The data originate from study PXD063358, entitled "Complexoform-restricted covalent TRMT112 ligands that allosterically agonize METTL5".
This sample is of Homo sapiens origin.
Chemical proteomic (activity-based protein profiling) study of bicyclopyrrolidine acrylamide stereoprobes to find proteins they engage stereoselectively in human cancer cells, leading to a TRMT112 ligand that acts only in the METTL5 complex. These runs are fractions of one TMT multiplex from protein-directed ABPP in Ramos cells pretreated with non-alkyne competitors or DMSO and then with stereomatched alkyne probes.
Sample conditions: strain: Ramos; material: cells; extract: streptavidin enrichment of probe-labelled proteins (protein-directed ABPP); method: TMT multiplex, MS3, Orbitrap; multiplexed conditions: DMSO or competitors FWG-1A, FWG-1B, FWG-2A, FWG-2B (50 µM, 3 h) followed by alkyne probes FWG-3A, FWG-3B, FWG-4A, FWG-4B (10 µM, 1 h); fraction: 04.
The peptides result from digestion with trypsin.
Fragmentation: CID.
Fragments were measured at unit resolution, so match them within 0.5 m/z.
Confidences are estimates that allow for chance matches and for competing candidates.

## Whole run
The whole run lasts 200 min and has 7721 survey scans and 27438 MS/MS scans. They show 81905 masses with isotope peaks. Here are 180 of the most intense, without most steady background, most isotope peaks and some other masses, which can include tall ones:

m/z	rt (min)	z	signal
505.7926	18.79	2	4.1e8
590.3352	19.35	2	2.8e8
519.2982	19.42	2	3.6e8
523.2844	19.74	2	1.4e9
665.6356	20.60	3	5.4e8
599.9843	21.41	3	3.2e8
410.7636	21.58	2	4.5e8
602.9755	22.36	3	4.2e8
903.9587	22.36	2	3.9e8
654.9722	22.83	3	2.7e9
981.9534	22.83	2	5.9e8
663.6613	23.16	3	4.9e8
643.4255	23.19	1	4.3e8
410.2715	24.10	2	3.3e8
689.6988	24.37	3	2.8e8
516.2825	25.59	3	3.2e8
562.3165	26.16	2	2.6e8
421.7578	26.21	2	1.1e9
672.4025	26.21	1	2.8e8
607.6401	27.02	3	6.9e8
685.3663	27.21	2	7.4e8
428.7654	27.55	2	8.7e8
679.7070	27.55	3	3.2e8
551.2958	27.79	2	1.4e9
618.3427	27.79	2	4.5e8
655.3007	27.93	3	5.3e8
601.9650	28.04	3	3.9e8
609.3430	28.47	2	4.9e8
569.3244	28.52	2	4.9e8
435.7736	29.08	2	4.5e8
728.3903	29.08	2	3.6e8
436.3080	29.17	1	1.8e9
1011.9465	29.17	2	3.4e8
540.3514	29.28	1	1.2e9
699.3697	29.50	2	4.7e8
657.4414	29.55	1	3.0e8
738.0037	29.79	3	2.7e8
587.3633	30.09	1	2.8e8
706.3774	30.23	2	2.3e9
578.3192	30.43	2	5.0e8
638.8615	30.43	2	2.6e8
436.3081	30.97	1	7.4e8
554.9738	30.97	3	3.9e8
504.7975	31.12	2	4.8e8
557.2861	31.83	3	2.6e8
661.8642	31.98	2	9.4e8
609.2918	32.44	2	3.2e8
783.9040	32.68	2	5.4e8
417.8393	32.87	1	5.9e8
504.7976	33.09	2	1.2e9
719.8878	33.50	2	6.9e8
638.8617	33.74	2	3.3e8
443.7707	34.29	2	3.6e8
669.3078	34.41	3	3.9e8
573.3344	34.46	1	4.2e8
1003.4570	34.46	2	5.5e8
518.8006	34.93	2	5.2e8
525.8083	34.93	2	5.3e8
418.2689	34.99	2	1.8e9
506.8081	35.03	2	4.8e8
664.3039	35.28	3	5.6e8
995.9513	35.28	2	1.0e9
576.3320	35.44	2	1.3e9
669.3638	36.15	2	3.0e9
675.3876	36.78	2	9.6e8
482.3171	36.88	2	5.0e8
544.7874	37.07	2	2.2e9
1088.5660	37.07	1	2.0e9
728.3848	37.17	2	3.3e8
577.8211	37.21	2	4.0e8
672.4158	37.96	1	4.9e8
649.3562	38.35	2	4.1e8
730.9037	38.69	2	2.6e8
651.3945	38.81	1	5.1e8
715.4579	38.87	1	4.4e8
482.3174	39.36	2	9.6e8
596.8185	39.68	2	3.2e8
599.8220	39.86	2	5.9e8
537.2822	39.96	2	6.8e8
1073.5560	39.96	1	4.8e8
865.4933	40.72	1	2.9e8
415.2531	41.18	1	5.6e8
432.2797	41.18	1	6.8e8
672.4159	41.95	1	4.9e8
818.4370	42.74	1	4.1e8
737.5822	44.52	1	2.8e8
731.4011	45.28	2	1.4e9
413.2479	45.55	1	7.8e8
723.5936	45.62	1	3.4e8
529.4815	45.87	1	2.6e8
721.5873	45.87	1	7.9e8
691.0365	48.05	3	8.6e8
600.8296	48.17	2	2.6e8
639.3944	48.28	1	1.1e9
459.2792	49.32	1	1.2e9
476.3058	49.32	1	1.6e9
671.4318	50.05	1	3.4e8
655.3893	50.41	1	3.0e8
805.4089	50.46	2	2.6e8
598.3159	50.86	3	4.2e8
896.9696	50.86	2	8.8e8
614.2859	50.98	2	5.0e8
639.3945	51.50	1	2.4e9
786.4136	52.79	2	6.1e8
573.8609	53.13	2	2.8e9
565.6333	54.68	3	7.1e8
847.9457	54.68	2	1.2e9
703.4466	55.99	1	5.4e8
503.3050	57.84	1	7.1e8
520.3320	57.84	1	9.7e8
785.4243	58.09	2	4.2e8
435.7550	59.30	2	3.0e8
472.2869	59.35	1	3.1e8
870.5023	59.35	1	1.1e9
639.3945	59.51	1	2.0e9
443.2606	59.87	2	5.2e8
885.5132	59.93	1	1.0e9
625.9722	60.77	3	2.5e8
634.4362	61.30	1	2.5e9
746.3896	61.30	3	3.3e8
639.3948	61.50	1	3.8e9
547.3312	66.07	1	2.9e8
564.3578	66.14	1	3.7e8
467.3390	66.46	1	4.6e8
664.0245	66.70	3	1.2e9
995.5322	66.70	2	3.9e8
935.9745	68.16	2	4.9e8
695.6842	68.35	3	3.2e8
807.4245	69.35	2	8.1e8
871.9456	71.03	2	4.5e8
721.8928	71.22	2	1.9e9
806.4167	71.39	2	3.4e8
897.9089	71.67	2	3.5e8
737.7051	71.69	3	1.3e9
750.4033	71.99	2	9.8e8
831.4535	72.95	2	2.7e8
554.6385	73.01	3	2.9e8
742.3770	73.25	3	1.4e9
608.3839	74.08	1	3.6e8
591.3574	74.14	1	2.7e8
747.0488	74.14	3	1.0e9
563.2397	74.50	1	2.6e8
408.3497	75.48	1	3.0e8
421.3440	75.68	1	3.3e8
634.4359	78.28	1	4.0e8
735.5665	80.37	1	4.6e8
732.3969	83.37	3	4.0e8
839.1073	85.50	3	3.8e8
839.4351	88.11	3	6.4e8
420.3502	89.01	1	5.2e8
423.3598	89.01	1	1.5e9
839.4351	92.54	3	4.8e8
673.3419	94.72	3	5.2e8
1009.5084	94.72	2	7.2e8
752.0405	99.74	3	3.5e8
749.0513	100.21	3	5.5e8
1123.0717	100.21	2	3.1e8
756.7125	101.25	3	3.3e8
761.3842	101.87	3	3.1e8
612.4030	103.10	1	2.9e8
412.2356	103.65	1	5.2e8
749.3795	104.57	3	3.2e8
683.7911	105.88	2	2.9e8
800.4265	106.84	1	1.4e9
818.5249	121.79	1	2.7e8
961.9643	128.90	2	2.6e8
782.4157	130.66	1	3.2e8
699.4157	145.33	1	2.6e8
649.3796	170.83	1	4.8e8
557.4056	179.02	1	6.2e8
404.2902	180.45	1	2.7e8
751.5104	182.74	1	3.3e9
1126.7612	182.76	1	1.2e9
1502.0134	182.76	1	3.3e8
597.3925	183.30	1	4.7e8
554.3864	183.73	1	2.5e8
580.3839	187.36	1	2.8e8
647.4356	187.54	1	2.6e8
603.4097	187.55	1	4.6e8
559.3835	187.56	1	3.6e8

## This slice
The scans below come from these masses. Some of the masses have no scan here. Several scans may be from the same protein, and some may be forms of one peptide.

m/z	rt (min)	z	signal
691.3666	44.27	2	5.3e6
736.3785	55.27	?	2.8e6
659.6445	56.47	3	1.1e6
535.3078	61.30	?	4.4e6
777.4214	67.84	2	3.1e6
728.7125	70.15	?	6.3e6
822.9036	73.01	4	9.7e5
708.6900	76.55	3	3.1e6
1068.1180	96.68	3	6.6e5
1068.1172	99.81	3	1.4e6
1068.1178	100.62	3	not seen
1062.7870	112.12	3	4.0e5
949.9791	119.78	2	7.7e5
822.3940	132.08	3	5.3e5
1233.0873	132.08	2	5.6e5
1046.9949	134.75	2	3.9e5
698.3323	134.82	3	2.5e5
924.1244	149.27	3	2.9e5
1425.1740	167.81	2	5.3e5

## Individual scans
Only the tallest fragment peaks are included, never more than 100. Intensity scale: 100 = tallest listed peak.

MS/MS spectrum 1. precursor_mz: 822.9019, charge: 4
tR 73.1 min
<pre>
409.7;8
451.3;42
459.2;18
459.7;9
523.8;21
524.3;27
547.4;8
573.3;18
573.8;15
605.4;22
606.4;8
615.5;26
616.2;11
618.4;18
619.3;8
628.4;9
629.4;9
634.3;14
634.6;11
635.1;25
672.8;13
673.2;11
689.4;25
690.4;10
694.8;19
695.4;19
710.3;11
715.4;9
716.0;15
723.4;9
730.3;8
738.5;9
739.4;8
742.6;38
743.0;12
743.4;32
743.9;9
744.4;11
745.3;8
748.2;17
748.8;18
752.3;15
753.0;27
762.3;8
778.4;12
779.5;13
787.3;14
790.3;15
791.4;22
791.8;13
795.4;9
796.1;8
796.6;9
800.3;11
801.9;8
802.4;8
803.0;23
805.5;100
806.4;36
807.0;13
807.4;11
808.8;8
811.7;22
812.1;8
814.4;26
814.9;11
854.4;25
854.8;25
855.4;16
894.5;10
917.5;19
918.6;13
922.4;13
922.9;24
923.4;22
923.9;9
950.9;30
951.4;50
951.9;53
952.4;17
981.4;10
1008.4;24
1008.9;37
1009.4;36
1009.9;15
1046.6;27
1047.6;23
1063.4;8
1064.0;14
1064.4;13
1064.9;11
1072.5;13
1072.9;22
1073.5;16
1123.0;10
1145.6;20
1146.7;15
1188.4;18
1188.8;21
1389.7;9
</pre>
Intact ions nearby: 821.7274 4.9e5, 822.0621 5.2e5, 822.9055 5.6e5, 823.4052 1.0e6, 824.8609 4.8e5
Match: [TMTpro]-ELAAEVEVQDGPNEDGEM[Oxidation]FM[Oxidation]RPGK[TMTpro] - firm, 99%
Assigned peaks: 409.7 [b5++], 451.3 [y1], 547.4 [b2], 605.4 [y3], 606.4 [y3 13C], 618.4 [b3], 619.3 [b3 13C], 689.4 [b4], 690.4 [b4 13C], 917.5 [b6], 918.6 [b6 13C], 922.4 [y13++], 950.9 [y14++ or b15++], 1008.9 [y15++], 1046.6 [b7], 1047.6 [b7 13C], 1063.4 [y16-H2O++], 1072.5 [y16++], 1145.6 [b8], 1146.7 [b8 13C]

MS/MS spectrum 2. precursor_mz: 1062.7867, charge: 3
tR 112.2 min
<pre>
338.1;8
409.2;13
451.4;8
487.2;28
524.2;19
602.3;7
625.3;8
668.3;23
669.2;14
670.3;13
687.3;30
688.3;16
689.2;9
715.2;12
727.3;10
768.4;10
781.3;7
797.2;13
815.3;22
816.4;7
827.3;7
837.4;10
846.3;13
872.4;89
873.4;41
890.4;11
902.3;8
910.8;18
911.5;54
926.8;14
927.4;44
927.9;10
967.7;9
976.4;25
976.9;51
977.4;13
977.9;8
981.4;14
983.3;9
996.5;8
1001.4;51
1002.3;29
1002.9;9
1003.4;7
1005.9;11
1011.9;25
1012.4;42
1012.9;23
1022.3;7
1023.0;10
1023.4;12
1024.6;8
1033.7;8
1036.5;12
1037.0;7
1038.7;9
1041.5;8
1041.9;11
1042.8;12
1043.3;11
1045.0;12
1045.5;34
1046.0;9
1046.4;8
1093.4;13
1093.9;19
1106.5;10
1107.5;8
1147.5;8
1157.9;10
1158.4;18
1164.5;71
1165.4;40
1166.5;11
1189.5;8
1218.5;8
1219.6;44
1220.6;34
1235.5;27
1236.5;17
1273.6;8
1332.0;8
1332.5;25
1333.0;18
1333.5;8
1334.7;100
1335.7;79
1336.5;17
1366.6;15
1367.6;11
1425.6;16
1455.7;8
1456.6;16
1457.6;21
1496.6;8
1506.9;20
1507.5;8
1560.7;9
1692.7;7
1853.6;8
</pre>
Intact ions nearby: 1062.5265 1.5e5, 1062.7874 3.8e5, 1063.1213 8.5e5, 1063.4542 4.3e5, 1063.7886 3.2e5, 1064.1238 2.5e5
Match: [TMTpro]-SGYDYSELDPEMEMAYEGQYDAYR - firm, 99%
Assigned peaks: 338.1 [y2], 409.2 [y3], 524.2 [y4], 687.3 [y5], 688.3 [y5 13C], 727.3 [b4], 815.3 [y6], 816.4 [y6 13C], 837.4 [b12-H2O++], 846.3 [b12++], 872.4 [y7], 873.4 [y7 13C], 890.4 [b5], 910.8 [b13++], 926.8 [y15++], 976.9 [b14++], 1001.4 [y8], 1002.3 [y8 13C], 1012.4 [b15++], 1093.9 [b16++], 1106.5 [b7], 1107.5 [b7 13C], 1157.9 [b17++], 1164.5 [y9], 1165.4 [y9 13C], 1218.5 [y10-NH3], 1219.6 [b8], 1220.6 [b8 13C], 1235.5 [y10], 1236.5 [y10 13C], 1332.5 [b20++], 1334.7 [b9], 1335.7 [b9 13C], 1366.6 [y11], 1367.6 [y11 13C], 1506.9 [b23++], 1560.7 [b11]

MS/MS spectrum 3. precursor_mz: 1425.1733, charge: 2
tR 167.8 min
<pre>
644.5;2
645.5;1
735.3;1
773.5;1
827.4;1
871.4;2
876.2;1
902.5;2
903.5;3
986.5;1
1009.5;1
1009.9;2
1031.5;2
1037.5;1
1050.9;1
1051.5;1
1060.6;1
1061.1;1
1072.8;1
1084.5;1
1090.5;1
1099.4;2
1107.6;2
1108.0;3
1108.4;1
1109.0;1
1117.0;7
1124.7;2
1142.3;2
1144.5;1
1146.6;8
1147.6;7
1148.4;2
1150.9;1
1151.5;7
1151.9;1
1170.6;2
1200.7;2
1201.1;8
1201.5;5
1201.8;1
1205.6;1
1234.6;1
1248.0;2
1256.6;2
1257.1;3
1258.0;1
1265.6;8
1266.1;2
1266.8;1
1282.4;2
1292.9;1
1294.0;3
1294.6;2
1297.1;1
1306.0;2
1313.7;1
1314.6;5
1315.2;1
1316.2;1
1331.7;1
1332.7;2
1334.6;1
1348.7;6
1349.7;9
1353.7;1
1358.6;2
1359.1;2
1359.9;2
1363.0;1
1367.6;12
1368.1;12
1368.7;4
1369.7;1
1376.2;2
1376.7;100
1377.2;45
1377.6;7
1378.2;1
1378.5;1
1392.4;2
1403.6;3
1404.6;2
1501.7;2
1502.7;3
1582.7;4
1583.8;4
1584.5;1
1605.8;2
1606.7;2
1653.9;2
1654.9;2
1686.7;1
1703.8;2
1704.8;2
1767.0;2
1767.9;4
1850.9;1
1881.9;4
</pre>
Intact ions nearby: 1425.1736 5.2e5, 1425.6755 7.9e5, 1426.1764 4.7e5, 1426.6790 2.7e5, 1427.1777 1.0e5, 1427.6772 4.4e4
Match: [TMTpro]-LLLEEEDSDAYALNHTLS[Phospho]VEGF - tentative, 50%; [TMTpro]-LLLEEEDSDAYALNHT[Phospho]LSVEGF - tentative, 45%
Assigned peaks under the best match: 871.4 [y8-H3PO4], 902.5 [b5], 1146.6 [b7], 1147.6 [b7 13C], 1265.6 [b20-H3PO4++], 1332.7 [y12-H3PO4], 1348.7 [b9], 1376.7 [parent-H3PO4++], 1403.6 [y13-H3PO4], 1404.6 [y13-H3PO4 13C], 1582.7 [b11], 1583.8 [b11 13C], 1605.8 [y15-H3PO4], 1606.7 [y15-H3PO4 13C], 1703.8 [y15], 1704.8 [y15 13C]

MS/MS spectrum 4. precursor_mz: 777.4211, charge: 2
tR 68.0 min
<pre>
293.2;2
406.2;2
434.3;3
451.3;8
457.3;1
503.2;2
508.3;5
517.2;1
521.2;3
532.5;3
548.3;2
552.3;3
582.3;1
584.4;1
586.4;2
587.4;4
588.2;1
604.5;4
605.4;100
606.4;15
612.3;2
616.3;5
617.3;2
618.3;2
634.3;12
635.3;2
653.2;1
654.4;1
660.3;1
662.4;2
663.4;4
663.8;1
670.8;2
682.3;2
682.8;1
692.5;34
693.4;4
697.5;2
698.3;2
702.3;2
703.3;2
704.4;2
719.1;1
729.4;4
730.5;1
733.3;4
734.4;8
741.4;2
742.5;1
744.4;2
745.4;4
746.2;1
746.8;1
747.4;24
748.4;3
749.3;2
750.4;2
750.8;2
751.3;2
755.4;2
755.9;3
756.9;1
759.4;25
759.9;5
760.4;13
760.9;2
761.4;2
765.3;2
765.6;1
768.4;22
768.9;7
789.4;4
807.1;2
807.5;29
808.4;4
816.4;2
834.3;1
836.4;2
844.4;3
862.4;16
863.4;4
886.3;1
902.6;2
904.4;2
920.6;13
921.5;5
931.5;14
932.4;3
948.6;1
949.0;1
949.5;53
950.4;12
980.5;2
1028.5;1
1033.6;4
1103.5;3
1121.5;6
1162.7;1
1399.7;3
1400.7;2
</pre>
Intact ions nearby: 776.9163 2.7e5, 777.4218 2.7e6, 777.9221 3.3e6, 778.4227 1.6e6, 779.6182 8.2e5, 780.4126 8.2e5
Match: EVYELLDSPGK[TMTpro] - firm, 99%
Assigned peaks: 434.3 [y1-NH3], 451.3 [y1], 508.3 [y2], 521.2 [b4], 587.4 [y3-H2O], 588.2 [y3-H2O 13C], 605.4 [y3], 606.4 [y3 13C], 616.3 [b5-H2O], 617.3 [b5-H2O 13C], 634.3 [b5], 635.3 [b5 13C], 663.4 [y9++], 692.5 [y4], 693.4 [y4 13C], 729.4 [b6-H2O], 730.5 [b6-H2O 13C], 747.4 [b6], 748.4 [b6 13C], 768.4 [parent-H2O++], 789.4 [y5-H2O], 807.5 [y5], 808.4 [y5 13C], 844.4 [b7-H2O], 862.4 [b7], 863.4 [b7 13C], 902.6 [y6-H2O], 920.6 [y6], 931.5 [b8-H2O], 932.4 [b8-H2O 13C], 949.5 [b8], 950.4 [b8 13C], 1033.6 [y7], 1103.5 [b10]

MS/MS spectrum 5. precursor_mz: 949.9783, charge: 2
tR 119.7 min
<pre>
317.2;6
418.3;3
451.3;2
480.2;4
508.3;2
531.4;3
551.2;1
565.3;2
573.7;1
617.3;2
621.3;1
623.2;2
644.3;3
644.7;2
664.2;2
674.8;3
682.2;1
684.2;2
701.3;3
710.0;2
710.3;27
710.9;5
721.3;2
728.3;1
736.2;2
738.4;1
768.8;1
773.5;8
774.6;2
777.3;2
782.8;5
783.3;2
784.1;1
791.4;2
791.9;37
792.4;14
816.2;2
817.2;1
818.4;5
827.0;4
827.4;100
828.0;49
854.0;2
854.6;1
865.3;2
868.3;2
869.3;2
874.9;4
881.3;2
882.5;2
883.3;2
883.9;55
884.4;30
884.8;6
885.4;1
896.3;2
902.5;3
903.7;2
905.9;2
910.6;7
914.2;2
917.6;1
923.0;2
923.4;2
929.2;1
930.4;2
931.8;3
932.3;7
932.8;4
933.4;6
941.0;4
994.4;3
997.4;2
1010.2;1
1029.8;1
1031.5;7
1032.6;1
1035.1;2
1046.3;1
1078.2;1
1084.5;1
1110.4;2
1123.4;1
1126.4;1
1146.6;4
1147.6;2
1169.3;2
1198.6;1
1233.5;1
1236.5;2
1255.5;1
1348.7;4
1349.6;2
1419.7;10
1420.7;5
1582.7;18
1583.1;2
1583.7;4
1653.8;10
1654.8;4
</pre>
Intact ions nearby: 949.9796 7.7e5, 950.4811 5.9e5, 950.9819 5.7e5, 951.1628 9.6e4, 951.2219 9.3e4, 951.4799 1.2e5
Match: [TMTpro]-LLLEEEDSDAYALN - firm, 99%
Assigned peaks: 317.2 [y3], 418.3 [b1], 480.2 [y4], 531.4 [b2], 644.3 [b3], 736.2 [y7-NH3], 773.5 [b4], 774.6 [b4 13C], 868.3 [y8], 884.4 [b5-H2O], 902.5 [b5], 903.7 [b5 13C], 941.0 [parent-H2O++], 1031.5 [b6], 1032.6 [b6 13C], 1146.6 [b7], 1147.6 [b7 13C], 1348.7 [b9], 1349.6 [b9 13C], 1419.7 [b10], 1420.7 [b10 13C], 1582.7 [b11], 1653.8 [b12], 1654.8 [b12 13C]

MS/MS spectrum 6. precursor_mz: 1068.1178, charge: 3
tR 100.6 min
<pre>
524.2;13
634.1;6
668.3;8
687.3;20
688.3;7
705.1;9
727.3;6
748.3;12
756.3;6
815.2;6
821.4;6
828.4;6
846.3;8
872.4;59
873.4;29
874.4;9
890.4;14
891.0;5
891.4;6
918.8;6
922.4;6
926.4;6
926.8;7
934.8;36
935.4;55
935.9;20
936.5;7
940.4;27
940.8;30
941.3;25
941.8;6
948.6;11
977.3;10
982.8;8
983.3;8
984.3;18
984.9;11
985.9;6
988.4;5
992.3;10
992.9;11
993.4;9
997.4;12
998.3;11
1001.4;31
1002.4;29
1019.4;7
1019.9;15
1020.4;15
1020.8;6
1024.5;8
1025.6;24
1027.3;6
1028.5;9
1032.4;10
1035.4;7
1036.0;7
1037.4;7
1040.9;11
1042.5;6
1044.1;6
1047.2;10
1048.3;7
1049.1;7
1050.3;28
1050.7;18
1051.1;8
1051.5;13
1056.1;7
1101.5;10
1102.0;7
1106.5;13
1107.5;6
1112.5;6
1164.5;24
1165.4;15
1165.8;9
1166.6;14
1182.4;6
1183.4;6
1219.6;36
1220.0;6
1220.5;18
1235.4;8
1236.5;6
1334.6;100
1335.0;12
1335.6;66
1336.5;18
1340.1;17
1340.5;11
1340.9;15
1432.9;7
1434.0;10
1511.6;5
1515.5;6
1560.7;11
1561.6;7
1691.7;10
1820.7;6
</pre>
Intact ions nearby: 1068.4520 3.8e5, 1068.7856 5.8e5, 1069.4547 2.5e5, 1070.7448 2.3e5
Relative to scan 2, this peptide measures about 15.99 Da heavier. Shared peaks include scan 2's b11, b12++, y4, y5, y7, y8, y9 and y10. Shifted by that mass, divided by the ion's charge: scan 2's b14++ to 984.9, b15++ to 1020.4, b16++ to 1101.5, b17++ to 1165.8, b20++ to 1340.1.
Match: [TMTpro]-SGYDYSELDPEMEM[Oxidation]AYEGQYDAYR - good, 95%
Assigned peaks: 524.2 [y4], 687.3 [y5], 688.3 [y5 13C], 727.3 [b4], 756.3 [y12++], 846.3 [b12++], 872.4 [y7], 873.4 [y7 13C], 890.4 [b5], 935.4 [y15++], 977.3 [b6], 984.9 [b14++], 992.3 [y16++], 1001.4 [y8], 1020.4 [b15++], 1101.5 [b16++], 1106.5 [b7], 1107.5 [b7 13C], 1164.5 [y9], 1165.4 [y9 13C], 1165.8 [b17++], 1219.6 [b8], 1235.4 [y10], 1236.5 [y10 13C], 1334.6 [b9], 1340.1 [b20++], 1511.6 [y12], 1560.7 [b11], 1561.6 [b11 13C], 1691.7 [b12], 1820.7 [b13]

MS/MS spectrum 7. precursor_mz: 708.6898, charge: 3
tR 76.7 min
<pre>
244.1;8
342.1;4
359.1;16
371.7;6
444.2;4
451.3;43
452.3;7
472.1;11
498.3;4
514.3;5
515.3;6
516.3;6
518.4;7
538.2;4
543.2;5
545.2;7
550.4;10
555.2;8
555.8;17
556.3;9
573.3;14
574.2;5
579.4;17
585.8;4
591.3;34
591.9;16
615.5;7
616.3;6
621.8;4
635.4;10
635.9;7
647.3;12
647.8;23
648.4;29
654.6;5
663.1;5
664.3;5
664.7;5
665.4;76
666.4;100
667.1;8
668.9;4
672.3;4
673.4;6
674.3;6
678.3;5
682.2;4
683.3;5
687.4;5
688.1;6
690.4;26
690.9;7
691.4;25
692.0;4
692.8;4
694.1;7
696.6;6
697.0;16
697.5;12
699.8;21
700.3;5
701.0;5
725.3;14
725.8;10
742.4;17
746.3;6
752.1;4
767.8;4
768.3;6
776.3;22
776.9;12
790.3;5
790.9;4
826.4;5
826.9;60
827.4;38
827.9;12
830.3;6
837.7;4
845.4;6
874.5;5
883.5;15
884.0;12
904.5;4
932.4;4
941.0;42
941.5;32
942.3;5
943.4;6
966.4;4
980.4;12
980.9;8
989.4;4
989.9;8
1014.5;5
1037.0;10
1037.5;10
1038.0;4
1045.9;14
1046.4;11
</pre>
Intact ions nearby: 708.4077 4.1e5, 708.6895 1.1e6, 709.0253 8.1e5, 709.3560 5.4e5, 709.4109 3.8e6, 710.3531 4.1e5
Match: DQDLTQEIAM[Oxidation]EHFVK[TMTpro] - firm, 99%
Assigned peaks: 244.1 [b2], 342.1 [b3-NH3], 359.1 [b3], 451.3 [y1], 452.3 [y1 13C], 472.1 [b4 or b8++], 550.4 [y2], 555.2 [b5-H2O], 555.8 [y6++], 573.3 [b5], 574.2 [b5 13C], 591.3 [y7++], 647.8 [y8++], 683.3 [b6-H2O], 697.5 [y3], 776.3 [y10++], 826.9 [y11++], 830.3 [b7], 883.5 [y12++], 941.0 [y13++], 943.4 [b8], 1014.5 [b9]

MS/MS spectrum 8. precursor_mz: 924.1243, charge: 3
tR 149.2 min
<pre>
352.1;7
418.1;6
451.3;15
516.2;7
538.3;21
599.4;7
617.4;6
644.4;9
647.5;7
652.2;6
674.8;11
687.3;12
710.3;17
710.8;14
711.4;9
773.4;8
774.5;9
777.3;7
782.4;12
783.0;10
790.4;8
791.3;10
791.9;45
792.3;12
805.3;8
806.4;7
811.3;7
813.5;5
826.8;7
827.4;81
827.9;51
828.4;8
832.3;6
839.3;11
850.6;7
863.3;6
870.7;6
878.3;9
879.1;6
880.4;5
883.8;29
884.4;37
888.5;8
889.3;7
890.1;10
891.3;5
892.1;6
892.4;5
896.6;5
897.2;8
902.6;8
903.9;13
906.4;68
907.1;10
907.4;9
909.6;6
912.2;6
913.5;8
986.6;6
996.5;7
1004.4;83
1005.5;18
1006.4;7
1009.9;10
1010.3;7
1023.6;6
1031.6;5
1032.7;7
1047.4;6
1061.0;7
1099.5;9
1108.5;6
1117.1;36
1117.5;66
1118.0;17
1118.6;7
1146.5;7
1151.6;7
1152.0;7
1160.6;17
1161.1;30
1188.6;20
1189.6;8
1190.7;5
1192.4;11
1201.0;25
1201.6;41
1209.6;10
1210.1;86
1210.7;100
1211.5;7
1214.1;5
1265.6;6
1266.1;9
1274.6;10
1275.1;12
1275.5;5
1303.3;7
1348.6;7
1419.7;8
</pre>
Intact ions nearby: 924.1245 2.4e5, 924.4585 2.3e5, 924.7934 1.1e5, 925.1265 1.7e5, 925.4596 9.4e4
Against scan 5, this peptide measures about 871.41 Da heavier. The peaks in common include that scan's b3, b4, b5, b6, b7, b9 and b10. Moved by the same mass: that scan's y3 to 1188.6 (y11 here).
Match: [TMTpro]-LLLEEEDSDAYALN[Deamidated]HTLSVEGF - good, 95%
Assigned peaks: 352.1 [y3], 451.3 [y4], 538.3 [y5], 644.4 [b3], 773.4 [b4], 783.0 [b11-H2O++], 791.9 [b11++], 827.4 [b12++], 884.4 [b13++], 902.6 [b5], 1004.4 [y9], 1005.5 [y9 13C], 1009.9 [b15++], 1031.6 [b6], 1099.5 [y10-H2O], 1117.1 [b17++], 1117.5 [y10], 1146.5 [b7], 1160.6 [b18++], 1188.6 [y11], 1189.6 [y11 13C], 1210.1 [b19++], 1275.1 [b20++], 1303.3 [b21++], 1348.6 [b9], 1419.7 [b10]

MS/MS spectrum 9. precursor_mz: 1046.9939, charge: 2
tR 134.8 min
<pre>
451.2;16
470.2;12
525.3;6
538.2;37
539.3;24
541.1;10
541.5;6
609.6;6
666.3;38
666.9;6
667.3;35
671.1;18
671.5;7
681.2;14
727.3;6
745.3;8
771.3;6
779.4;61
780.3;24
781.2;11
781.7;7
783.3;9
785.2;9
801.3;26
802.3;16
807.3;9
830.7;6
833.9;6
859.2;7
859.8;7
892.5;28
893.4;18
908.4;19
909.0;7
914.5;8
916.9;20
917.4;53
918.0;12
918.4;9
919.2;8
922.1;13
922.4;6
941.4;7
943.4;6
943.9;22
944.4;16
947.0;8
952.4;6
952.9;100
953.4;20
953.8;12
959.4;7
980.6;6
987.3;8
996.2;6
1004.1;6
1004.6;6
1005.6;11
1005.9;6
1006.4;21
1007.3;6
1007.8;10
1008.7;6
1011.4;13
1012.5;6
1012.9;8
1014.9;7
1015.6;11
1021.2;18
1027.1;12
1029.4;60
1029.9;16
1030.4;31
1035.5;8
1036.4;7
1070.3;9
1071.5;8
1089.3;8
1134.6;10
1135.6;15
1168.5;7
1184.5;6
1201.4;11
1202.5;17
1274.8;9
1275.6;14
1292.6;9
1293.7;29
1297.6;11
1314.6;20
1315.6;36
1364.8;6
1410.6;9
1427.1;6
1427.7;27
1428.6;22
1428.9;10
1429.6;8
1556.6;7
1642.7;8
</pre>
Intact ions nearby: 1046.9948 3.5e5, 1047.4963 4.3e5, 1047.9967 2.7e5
Match: [Acetyl]-M[Oxidation]APEENAGTELLLQSFER - firm, 99%
Assigned peaks: 451.2 [y3], 538.2 [y4], 666.3 [y5], 779.4 [y6], 780.3 [y6 13C], 783.3 [b7-H2O], 801.3 [b7], 802.3 [b7 13C], 892.5 [y7], 893.4 [y7 13C], 917.4 [y16++], 941.4 [b9-H2O], 952.9 [y17++], 959.4 [b9], 1005.6 [y8], 1134.6 [y9], 1184.5 [b11-NH3], 1201.4 [b11], 1292.6 [y11], 1297.6 [b12-NH3], 1314.6 [b12], 1410.6 [b13-NH3], 1427.7 [b13], 1428.6 [b13 13C], 1642.7 [b15]

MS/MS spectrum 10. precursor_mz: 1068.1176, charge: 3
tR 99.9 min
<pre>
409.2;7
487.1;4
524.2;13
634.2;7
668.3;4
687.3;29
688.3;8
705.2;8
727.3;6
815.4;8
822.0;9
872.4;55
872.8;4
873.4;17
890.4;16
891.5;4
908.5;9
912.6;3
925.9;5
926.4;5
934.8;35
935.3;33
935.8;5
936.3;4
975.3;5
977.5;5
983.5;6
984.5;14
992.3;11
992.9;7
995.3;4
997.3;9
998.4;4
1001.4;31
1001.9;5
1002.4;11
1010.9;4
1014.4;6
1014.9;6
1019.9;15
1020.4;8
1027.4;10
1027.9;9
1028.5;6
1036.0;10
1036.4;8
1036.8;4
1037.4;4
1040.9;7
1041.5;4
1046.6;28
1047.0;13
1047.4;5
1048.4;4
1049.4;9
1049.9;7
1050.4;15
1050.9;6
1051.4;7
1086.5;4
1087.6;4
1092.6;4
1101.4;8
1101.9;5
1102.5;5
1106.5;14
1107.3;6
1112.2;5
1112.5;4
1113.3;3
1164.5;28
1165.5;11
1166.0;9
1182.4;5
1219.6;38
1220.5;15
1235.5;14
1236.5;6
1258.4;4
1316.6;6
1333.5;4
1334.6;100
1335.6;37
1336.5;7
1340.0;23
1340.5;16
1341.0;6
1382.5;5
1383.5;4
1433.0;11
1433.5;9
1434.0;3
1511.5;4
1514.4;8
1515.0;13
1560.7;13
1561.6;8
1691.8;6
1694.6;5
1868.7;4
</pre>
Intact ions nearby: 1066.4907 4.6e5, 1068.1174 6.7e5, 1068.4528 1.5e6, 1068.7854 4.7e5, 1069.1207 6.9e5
Same precursor as scan 6. The peaks in common include scan 6's y4, y5, y7, y8, y9, y10, y12 and y16++.
Match: [TMTpro]-SGYDYSELDPEMEM[Oxidation]AYEGQYDAYR - good, 95%
Assigned peaks: 409.2 [y3], 524.2 [y4], 687.3 [y5], 688.3 [y5 13C], 727.3 [b4], 815.4 [y6], 822.0 [y13++], 872.4 [y7], 890.4 [b5], 891.5 [b5 13C], 934.8 [y15++], 977.5 [b6], 984.5 [b14++ or y8-NH3], 992.3 [y16++], 1001.4 [y8], 1010.9 [b15-H2O++], 1019.9 [b15++], 1049.4 [y17++], 1106.5 [b7], 1107.3 [b7 13C], 1164.5 [y9], 1165.5 [y9 13C], 1166.0 [b17++], 1219.6 [b8], 1220.5 [b8 13C], 1235.5 [y10], 1236.5 [y10 13C], 1316.6 [b9-H2O], 1334.6 [b9], 1335.6 [b9 13C], 1340.0 [b20++], 1382.5 [y11], 1383.5 [y11 13C], 1433.0 [b22++], 1511.5 [y12], 1515.0 [b23++], 1560.7 [b11], 1561.6 [b11 13C], 1691.8 [b12], 1868.7 [y15]

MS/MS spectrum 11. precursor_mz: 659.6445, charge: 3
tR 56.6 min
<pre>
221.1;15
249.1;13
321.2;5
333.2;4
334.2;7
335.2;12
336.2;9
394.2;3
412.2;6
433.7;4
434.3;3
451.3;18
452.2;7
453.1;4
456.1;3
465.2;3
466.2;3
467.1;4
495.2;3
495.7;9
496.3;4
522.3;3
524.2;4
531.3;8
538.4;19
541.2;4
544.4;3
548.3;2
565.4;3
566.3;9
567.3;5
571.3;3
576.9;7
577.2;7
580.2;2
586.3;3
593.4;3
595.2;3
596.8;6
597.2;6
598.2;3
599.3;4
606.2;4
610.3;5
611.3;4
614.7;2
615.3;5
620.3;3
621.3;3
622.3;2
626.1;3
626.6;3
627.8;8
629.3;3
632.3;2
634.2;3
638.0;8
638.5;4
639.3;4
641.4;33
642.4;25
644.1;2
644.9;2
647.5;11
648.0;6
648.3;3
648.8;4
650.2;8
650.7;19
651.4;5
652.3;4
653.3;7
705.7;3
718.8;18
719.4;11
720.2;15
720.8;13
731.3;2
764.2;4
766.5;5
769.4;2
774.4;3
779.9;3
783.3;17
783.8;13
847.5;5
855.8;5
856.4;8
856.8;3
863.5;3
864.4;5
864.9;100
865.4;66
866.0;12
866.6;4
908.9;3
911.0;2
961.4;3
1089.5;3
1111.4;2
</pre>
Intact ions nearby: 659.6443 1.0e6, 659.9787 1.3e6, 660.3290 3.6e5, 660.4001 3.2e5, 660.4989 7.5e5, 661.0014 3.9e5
Match: TFYEDEMASHLDSK[TMTpro] - firm, 99%
Assigned peaks: 221.1 [a2], 249.1 [b2], 412.2 [b3], 451.3 [y1], 452.2 [y1 13C], 495.7 [y6++], 538.4 [y2], 541.2 [b4], 653.3 [y3], 718.8 [y10++], 720.2 [b12++], 766.5 [y4], 783.3 [y11++], 864.9 [y12++]

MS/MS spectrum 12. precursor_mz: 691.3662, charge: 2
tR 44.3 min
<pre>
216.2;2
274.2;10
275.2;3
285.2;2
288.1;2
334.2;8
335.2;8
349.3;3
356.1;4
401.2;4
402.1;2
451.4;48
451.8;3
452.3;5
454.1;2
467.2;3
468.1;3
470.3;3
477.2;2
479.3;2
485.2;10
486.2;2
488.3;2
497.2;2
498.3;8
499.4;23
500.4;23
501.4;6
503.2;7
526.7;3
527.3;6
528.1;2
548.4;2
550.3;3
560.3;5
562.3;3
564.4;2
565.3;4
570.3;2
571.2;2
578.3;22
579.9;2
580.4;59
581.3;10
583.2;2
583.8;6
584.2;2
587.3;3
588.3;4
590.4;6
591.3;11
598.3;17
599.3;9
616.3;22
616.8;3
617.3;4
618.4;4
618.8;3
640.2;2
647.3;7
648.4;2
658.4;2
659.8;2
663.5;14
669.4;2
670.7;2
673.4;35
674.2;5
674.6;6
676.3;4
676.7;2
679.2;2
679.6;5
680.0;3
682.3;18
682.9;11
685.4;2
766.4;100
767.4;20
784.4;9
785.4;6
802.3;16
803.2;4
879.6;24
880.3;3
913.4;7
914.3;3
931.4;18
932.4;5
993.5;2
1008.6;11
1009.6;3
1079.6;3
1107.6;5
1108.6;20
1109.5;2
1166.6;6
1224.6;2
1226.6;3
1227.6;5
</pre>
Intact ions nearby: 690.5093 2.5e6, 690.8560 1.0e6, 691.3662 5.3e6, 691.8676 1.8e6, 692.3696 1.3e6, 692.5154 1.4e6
Match: SQSAEIWEK[TMTpro] - firm, 99%
Assigned peaks: 216.2 [b2], 285.2 [b3-H2O], 356.1 [b4-H2O], 451.4 [y1], 485.2 [b5-H2O], 503.2 [b5], 562.3 [y2-H2O], 580.4 [y2], 581.3 [y2 13C], 588.3 [a6], 598.3 [b6-H2O], 616.3 [b6], 682.3 [parent-H2O++], 766.4 [y3], 767.4 [y3 13C], 784.4 [b7-H2O], 802.3 [b7], 803.2 [b7 13C], 879.6 [y4], 913.4 [b8-H2O], 931.4 [b8], 932.4 [b8 13C], 1008.6 [y5], 1009.6 [y5 13C], 1079.6 [y6], 1166.6 [y7]

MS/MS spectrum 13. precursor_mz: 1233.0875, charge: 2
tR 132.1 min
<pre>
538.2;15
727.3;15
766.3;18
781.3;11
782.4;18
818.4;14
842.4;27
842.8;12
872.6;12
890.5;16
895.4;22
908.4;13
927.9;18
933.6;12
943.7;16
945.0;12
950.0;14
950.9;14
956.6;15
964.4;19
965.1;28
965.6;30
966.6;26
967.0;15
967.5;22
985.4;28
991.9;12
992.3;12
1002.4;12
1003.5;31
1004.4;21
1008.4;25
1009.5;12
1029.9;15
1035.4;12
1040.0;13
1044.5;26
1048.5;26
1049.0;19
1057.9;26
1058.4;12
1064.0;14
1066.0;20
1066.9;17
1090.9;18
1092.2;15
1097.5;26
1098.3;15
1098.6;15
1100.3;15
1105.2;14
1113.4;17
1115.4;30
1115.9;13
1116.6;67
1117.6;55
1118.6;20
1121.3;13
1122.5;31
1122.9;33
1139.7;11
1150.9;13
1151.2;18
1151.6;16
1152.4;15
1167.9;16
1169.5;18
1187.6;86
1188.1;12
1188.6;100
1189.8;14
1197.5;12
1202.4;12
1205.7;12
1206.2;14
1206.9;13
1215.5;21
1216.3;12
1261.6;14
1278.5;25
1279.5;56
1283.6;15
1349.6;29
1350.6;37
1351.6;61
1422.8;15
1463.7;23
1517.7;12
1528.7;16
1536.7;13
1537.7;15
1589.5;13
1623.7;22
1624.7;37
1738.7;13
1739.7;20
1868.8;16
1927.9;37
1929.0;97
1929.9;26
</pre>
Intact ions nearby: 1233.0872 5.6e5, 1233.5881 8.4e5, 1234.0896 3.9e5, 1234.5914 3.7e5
Match: LLLEEEDSDAYALNHTLSVEGF - firm, 99%
Assigned peaks: 538.2 [y5], 727.3 [b6], 842.4 [b7], 985.4 [y9-H2O], 1003.5 [y9], 1004.4 [y9 13C], 1044.5 [b9], 1097.5 [b10-H2O], 1115.4 [b10], 1116.6 [y10], 1117.6 [y10 13C], 1187.6 [y11], 1278.5 [b11], 1349.6 [b12], 1350.6 [y12], 1536.7 [y14], 1537.7 [y14 13C], 1623.7 [y15], 1738.7 [y16], 1927.9 [b17]

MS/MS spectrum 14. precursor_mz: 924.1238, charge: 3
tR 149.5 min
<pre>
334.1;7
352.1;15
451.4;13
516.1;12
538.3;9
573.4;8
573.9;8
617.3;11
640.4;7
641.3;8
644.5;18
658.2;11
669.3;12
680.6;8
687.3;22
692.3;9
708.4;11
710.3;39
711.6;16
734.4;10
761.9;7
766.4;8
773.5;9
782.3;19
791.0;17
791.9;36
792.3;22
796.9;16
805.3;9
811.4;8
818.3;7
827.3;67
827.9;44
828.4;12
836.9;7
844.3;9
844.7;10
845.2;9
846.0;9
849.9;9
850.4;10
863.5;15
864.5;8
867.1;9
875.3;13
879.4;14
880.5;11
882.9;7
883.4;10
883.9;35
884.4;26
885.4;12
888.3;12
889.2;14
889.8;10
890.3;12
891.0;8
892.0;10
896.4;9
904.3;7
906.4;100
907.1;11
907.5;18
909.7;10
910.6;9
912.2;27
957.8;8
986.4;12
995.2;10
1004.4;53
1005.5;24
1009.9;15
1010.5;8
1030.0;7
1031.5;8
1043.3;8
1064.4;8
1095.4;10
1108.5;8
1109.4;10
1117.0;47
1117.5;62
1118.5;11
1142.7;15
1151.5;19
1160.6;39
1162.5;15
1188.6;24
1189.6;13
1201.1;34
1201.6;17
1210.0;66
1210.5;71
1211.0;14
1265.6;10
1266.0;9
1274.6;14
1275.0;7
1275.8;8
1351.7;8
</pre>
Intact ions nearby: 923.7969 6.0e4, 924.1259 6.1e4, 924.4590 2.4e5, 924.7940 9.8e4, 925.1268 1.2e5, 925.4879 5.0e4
The same precursor as scan 8 and at about the same time. The peaks in common include that scan's b18++, b19++, b20++, y3, y5, y9, y10 and y11.
Match: [TMTpro]-LLLEEEDSDAYALN[Deamidated]HTLSVEGF - good, 95%
Assigned peaks: 334.1 [y3-H2O], 352.1 [y3], 538.3 [y5], 644.5 [b3], 710.3 [b10++], 734.4 [y7-H2O], 773.5 [b4], 791.9 [b11++], 818.3 [b12-H2O++], 827.3 [b12++], 883.9 [b13++], 889.2 [y8], 986.4 [y9-H2O], 1004.4 [y9], 1005.5 [y9 13C], 1009.9 [b15++], 1031.5 [b6], 1117.0 [b17++], 1117.5 [y10], 1118.5 [y10 13C], 1160.6 [b18++], 1188.6 [y11], 1189.6 [y11 13C], 1201.1 [b19-H2O++], 1210.5 [b19++], 1274.6 [b20++], 1351.7 [y12]

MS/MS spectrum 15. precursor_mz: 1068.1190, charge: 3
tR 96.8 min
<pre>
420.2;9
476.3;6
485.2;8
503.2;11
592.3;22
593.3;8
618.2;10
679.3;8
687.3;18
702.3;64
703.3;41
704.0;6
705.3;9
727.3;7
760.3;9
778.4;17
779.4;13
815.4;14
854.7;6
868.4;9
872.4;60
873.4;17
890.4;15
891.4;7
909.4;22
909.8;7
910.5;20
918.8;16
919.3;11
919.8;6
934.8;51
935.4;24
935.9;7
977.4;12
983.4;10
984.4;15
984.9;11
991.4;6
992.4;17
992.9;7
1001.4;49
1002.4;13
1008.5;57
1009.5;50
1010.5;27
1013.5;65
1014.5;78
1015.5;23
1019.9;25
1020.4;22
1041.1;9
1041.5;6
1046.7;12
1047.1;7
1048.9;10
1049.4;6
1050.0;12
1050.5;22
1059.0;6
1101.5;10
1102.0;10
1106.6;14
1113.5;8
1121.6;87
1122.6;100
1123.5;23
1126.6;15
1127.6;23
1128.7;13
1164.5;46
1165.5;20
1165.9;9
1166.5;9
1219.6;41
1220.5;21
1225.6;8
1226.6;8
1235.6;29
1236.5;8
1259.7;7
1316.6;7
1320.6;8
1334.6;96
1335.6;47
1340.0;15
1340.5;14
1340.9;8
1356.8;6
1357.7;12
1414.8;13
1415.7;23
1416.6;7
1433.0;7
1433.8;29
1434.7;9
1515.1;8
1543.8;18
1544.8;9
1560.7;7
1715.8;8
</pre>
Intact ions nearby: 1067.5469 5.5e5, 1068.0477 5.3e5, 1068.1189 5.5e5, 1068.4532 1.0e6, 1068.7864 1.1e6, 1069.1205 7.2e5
The same precursor as scan 6, but 4 min earlier. A modification may sit on another residue here, which would move the fragments between the two sites. The peaks in common include that scan's b17++, b20++, y5, y7, y8, y9, y10 and y16++.
Match: [TMTpro]-SGYDYSELDPEM[Oxidation]EMAYEGQYDAYR - fair, 80%; [TMTpro]-SGYDYSELDPEMEM[Oxidation]AYEGQYDAYR - speculative, 20%
Assigned peaks under the best match: 687.3 [y5], 727.3 [b4], 815.4 [y6], 872.4 [y7], 873.4 [y7 13C], 890.4 [b5], 891.4 [b5 13C], 909.8 [b13-H2O++], 918.8 [b13++], 934.8 [y15++], 977.4 [b6], 983.4 [y16-H2O++ or y8-H2O], 984.9 [b14++], 992.4 [y16++], 1001.4 [y8], 1002.4 [y8 13C], 1019.9 [b15++], 1048.9 [y17++], 1101.5 [b16++], 1106.6 [b7], 1113.5 [y18++], 1164.5 [y9], 1165.5 [y9 13C], 1165.9 [b17++], 1219.6 [b8], 1220.5 [b8 13C], 1235.6 [y10], 1236.5 [y10 13C], 1316.6 [b9-H2O], 1334.6 [b9], 1335.6 [b9 13C], 1340.0 [b20++], 1433.0 [b22++], 1515.1 [b23++], 1560.7 [b11]

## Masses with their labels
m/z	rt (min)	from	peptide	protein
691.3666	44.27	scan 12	SQSAEIWEK[TMTpro]	RSRC2
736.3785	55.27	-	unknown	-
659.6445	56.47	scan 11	TFYEDEMASHLDSK[TMTpro]	AKAP8L
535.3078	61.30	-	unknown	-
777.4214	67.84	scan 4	EVYELLDSPGK[TMTpro]	PAICS
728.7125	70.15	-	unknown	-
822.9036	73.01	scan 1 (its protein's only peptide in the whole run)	[TMTpro]-ELAAEVEVQDGPNEDGEM[Oxidation]FM[Oxidation]RPGK[TMTpro]	CYC1 (rests on one peptide)
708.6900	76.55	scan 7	DQDLTQEIAM[Oxidation]EHFVK[TMTpro]	AKAP8L
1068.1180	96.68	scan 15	[TMTpro]-SGYDYSELDPEM[Oxidation]EMAYEGQYDAYR (site uncertain)	AKAP8L
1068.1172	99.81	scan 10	[TMTpro]-SGYDYSELDPEMEM[Oxidation]AYEGQYDAYR	AKAP8L
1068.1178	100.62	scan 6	[TMTpro]-SGYDYSELDPEMEM[Oxidation]AYEGQYDAYR	AKAP8L
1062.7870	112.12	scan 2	[TMTpro]-SGYDYSELDPEMEMAYEGQYDAYR	AKAP8L
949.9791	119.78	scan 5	[TMTpro]-LLLEEEDSDAYALN	POU2AF1
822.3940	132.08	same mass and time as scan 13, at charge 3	LLLEEEDSDAYALNHTLSVEGF	POU2AF1
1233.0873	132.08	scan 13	LLLEEEDSDAYALNHTLSVEGF	POU2AF1
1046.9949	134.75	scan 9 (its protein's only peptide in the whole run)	[Acetyl]-M[Oxidation]APEENAGTELLLQSFER	EEF2KMT (rests on one peptide)
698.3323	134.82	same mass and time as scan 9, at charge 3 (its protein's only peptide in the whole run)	[Acetyl]-M[Oxidation]APEENAGTELLLQSFER	EEF2KMT (rests on one peptide)
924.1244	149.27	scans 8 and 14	[TMTpro]-LLLEEEDSDAYALN[Deamidated]HTLSVEGF	POU2AF1
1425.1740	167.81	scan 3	[TMTpro]-LLLEEEDSDAYALNHTLS[Phospho]VEGF (site uncertain)	POU2AF1

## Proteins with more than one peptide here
- Scans 2, 6, 7, 10, 11 and 15: 3 peptides of A-kinase anchor protein 8-like (AKAP8L, Q9ULX6). These scans cover residues 142-165, 398-411 and 463-477 of its 646 residues.
- Scans 3, 5, 8, 13 and 14: 2 peptides of POU domain class 2-associating factor 1 (POU2AF1, Q16633). These scans cover residues 235-256 of its 256 residues.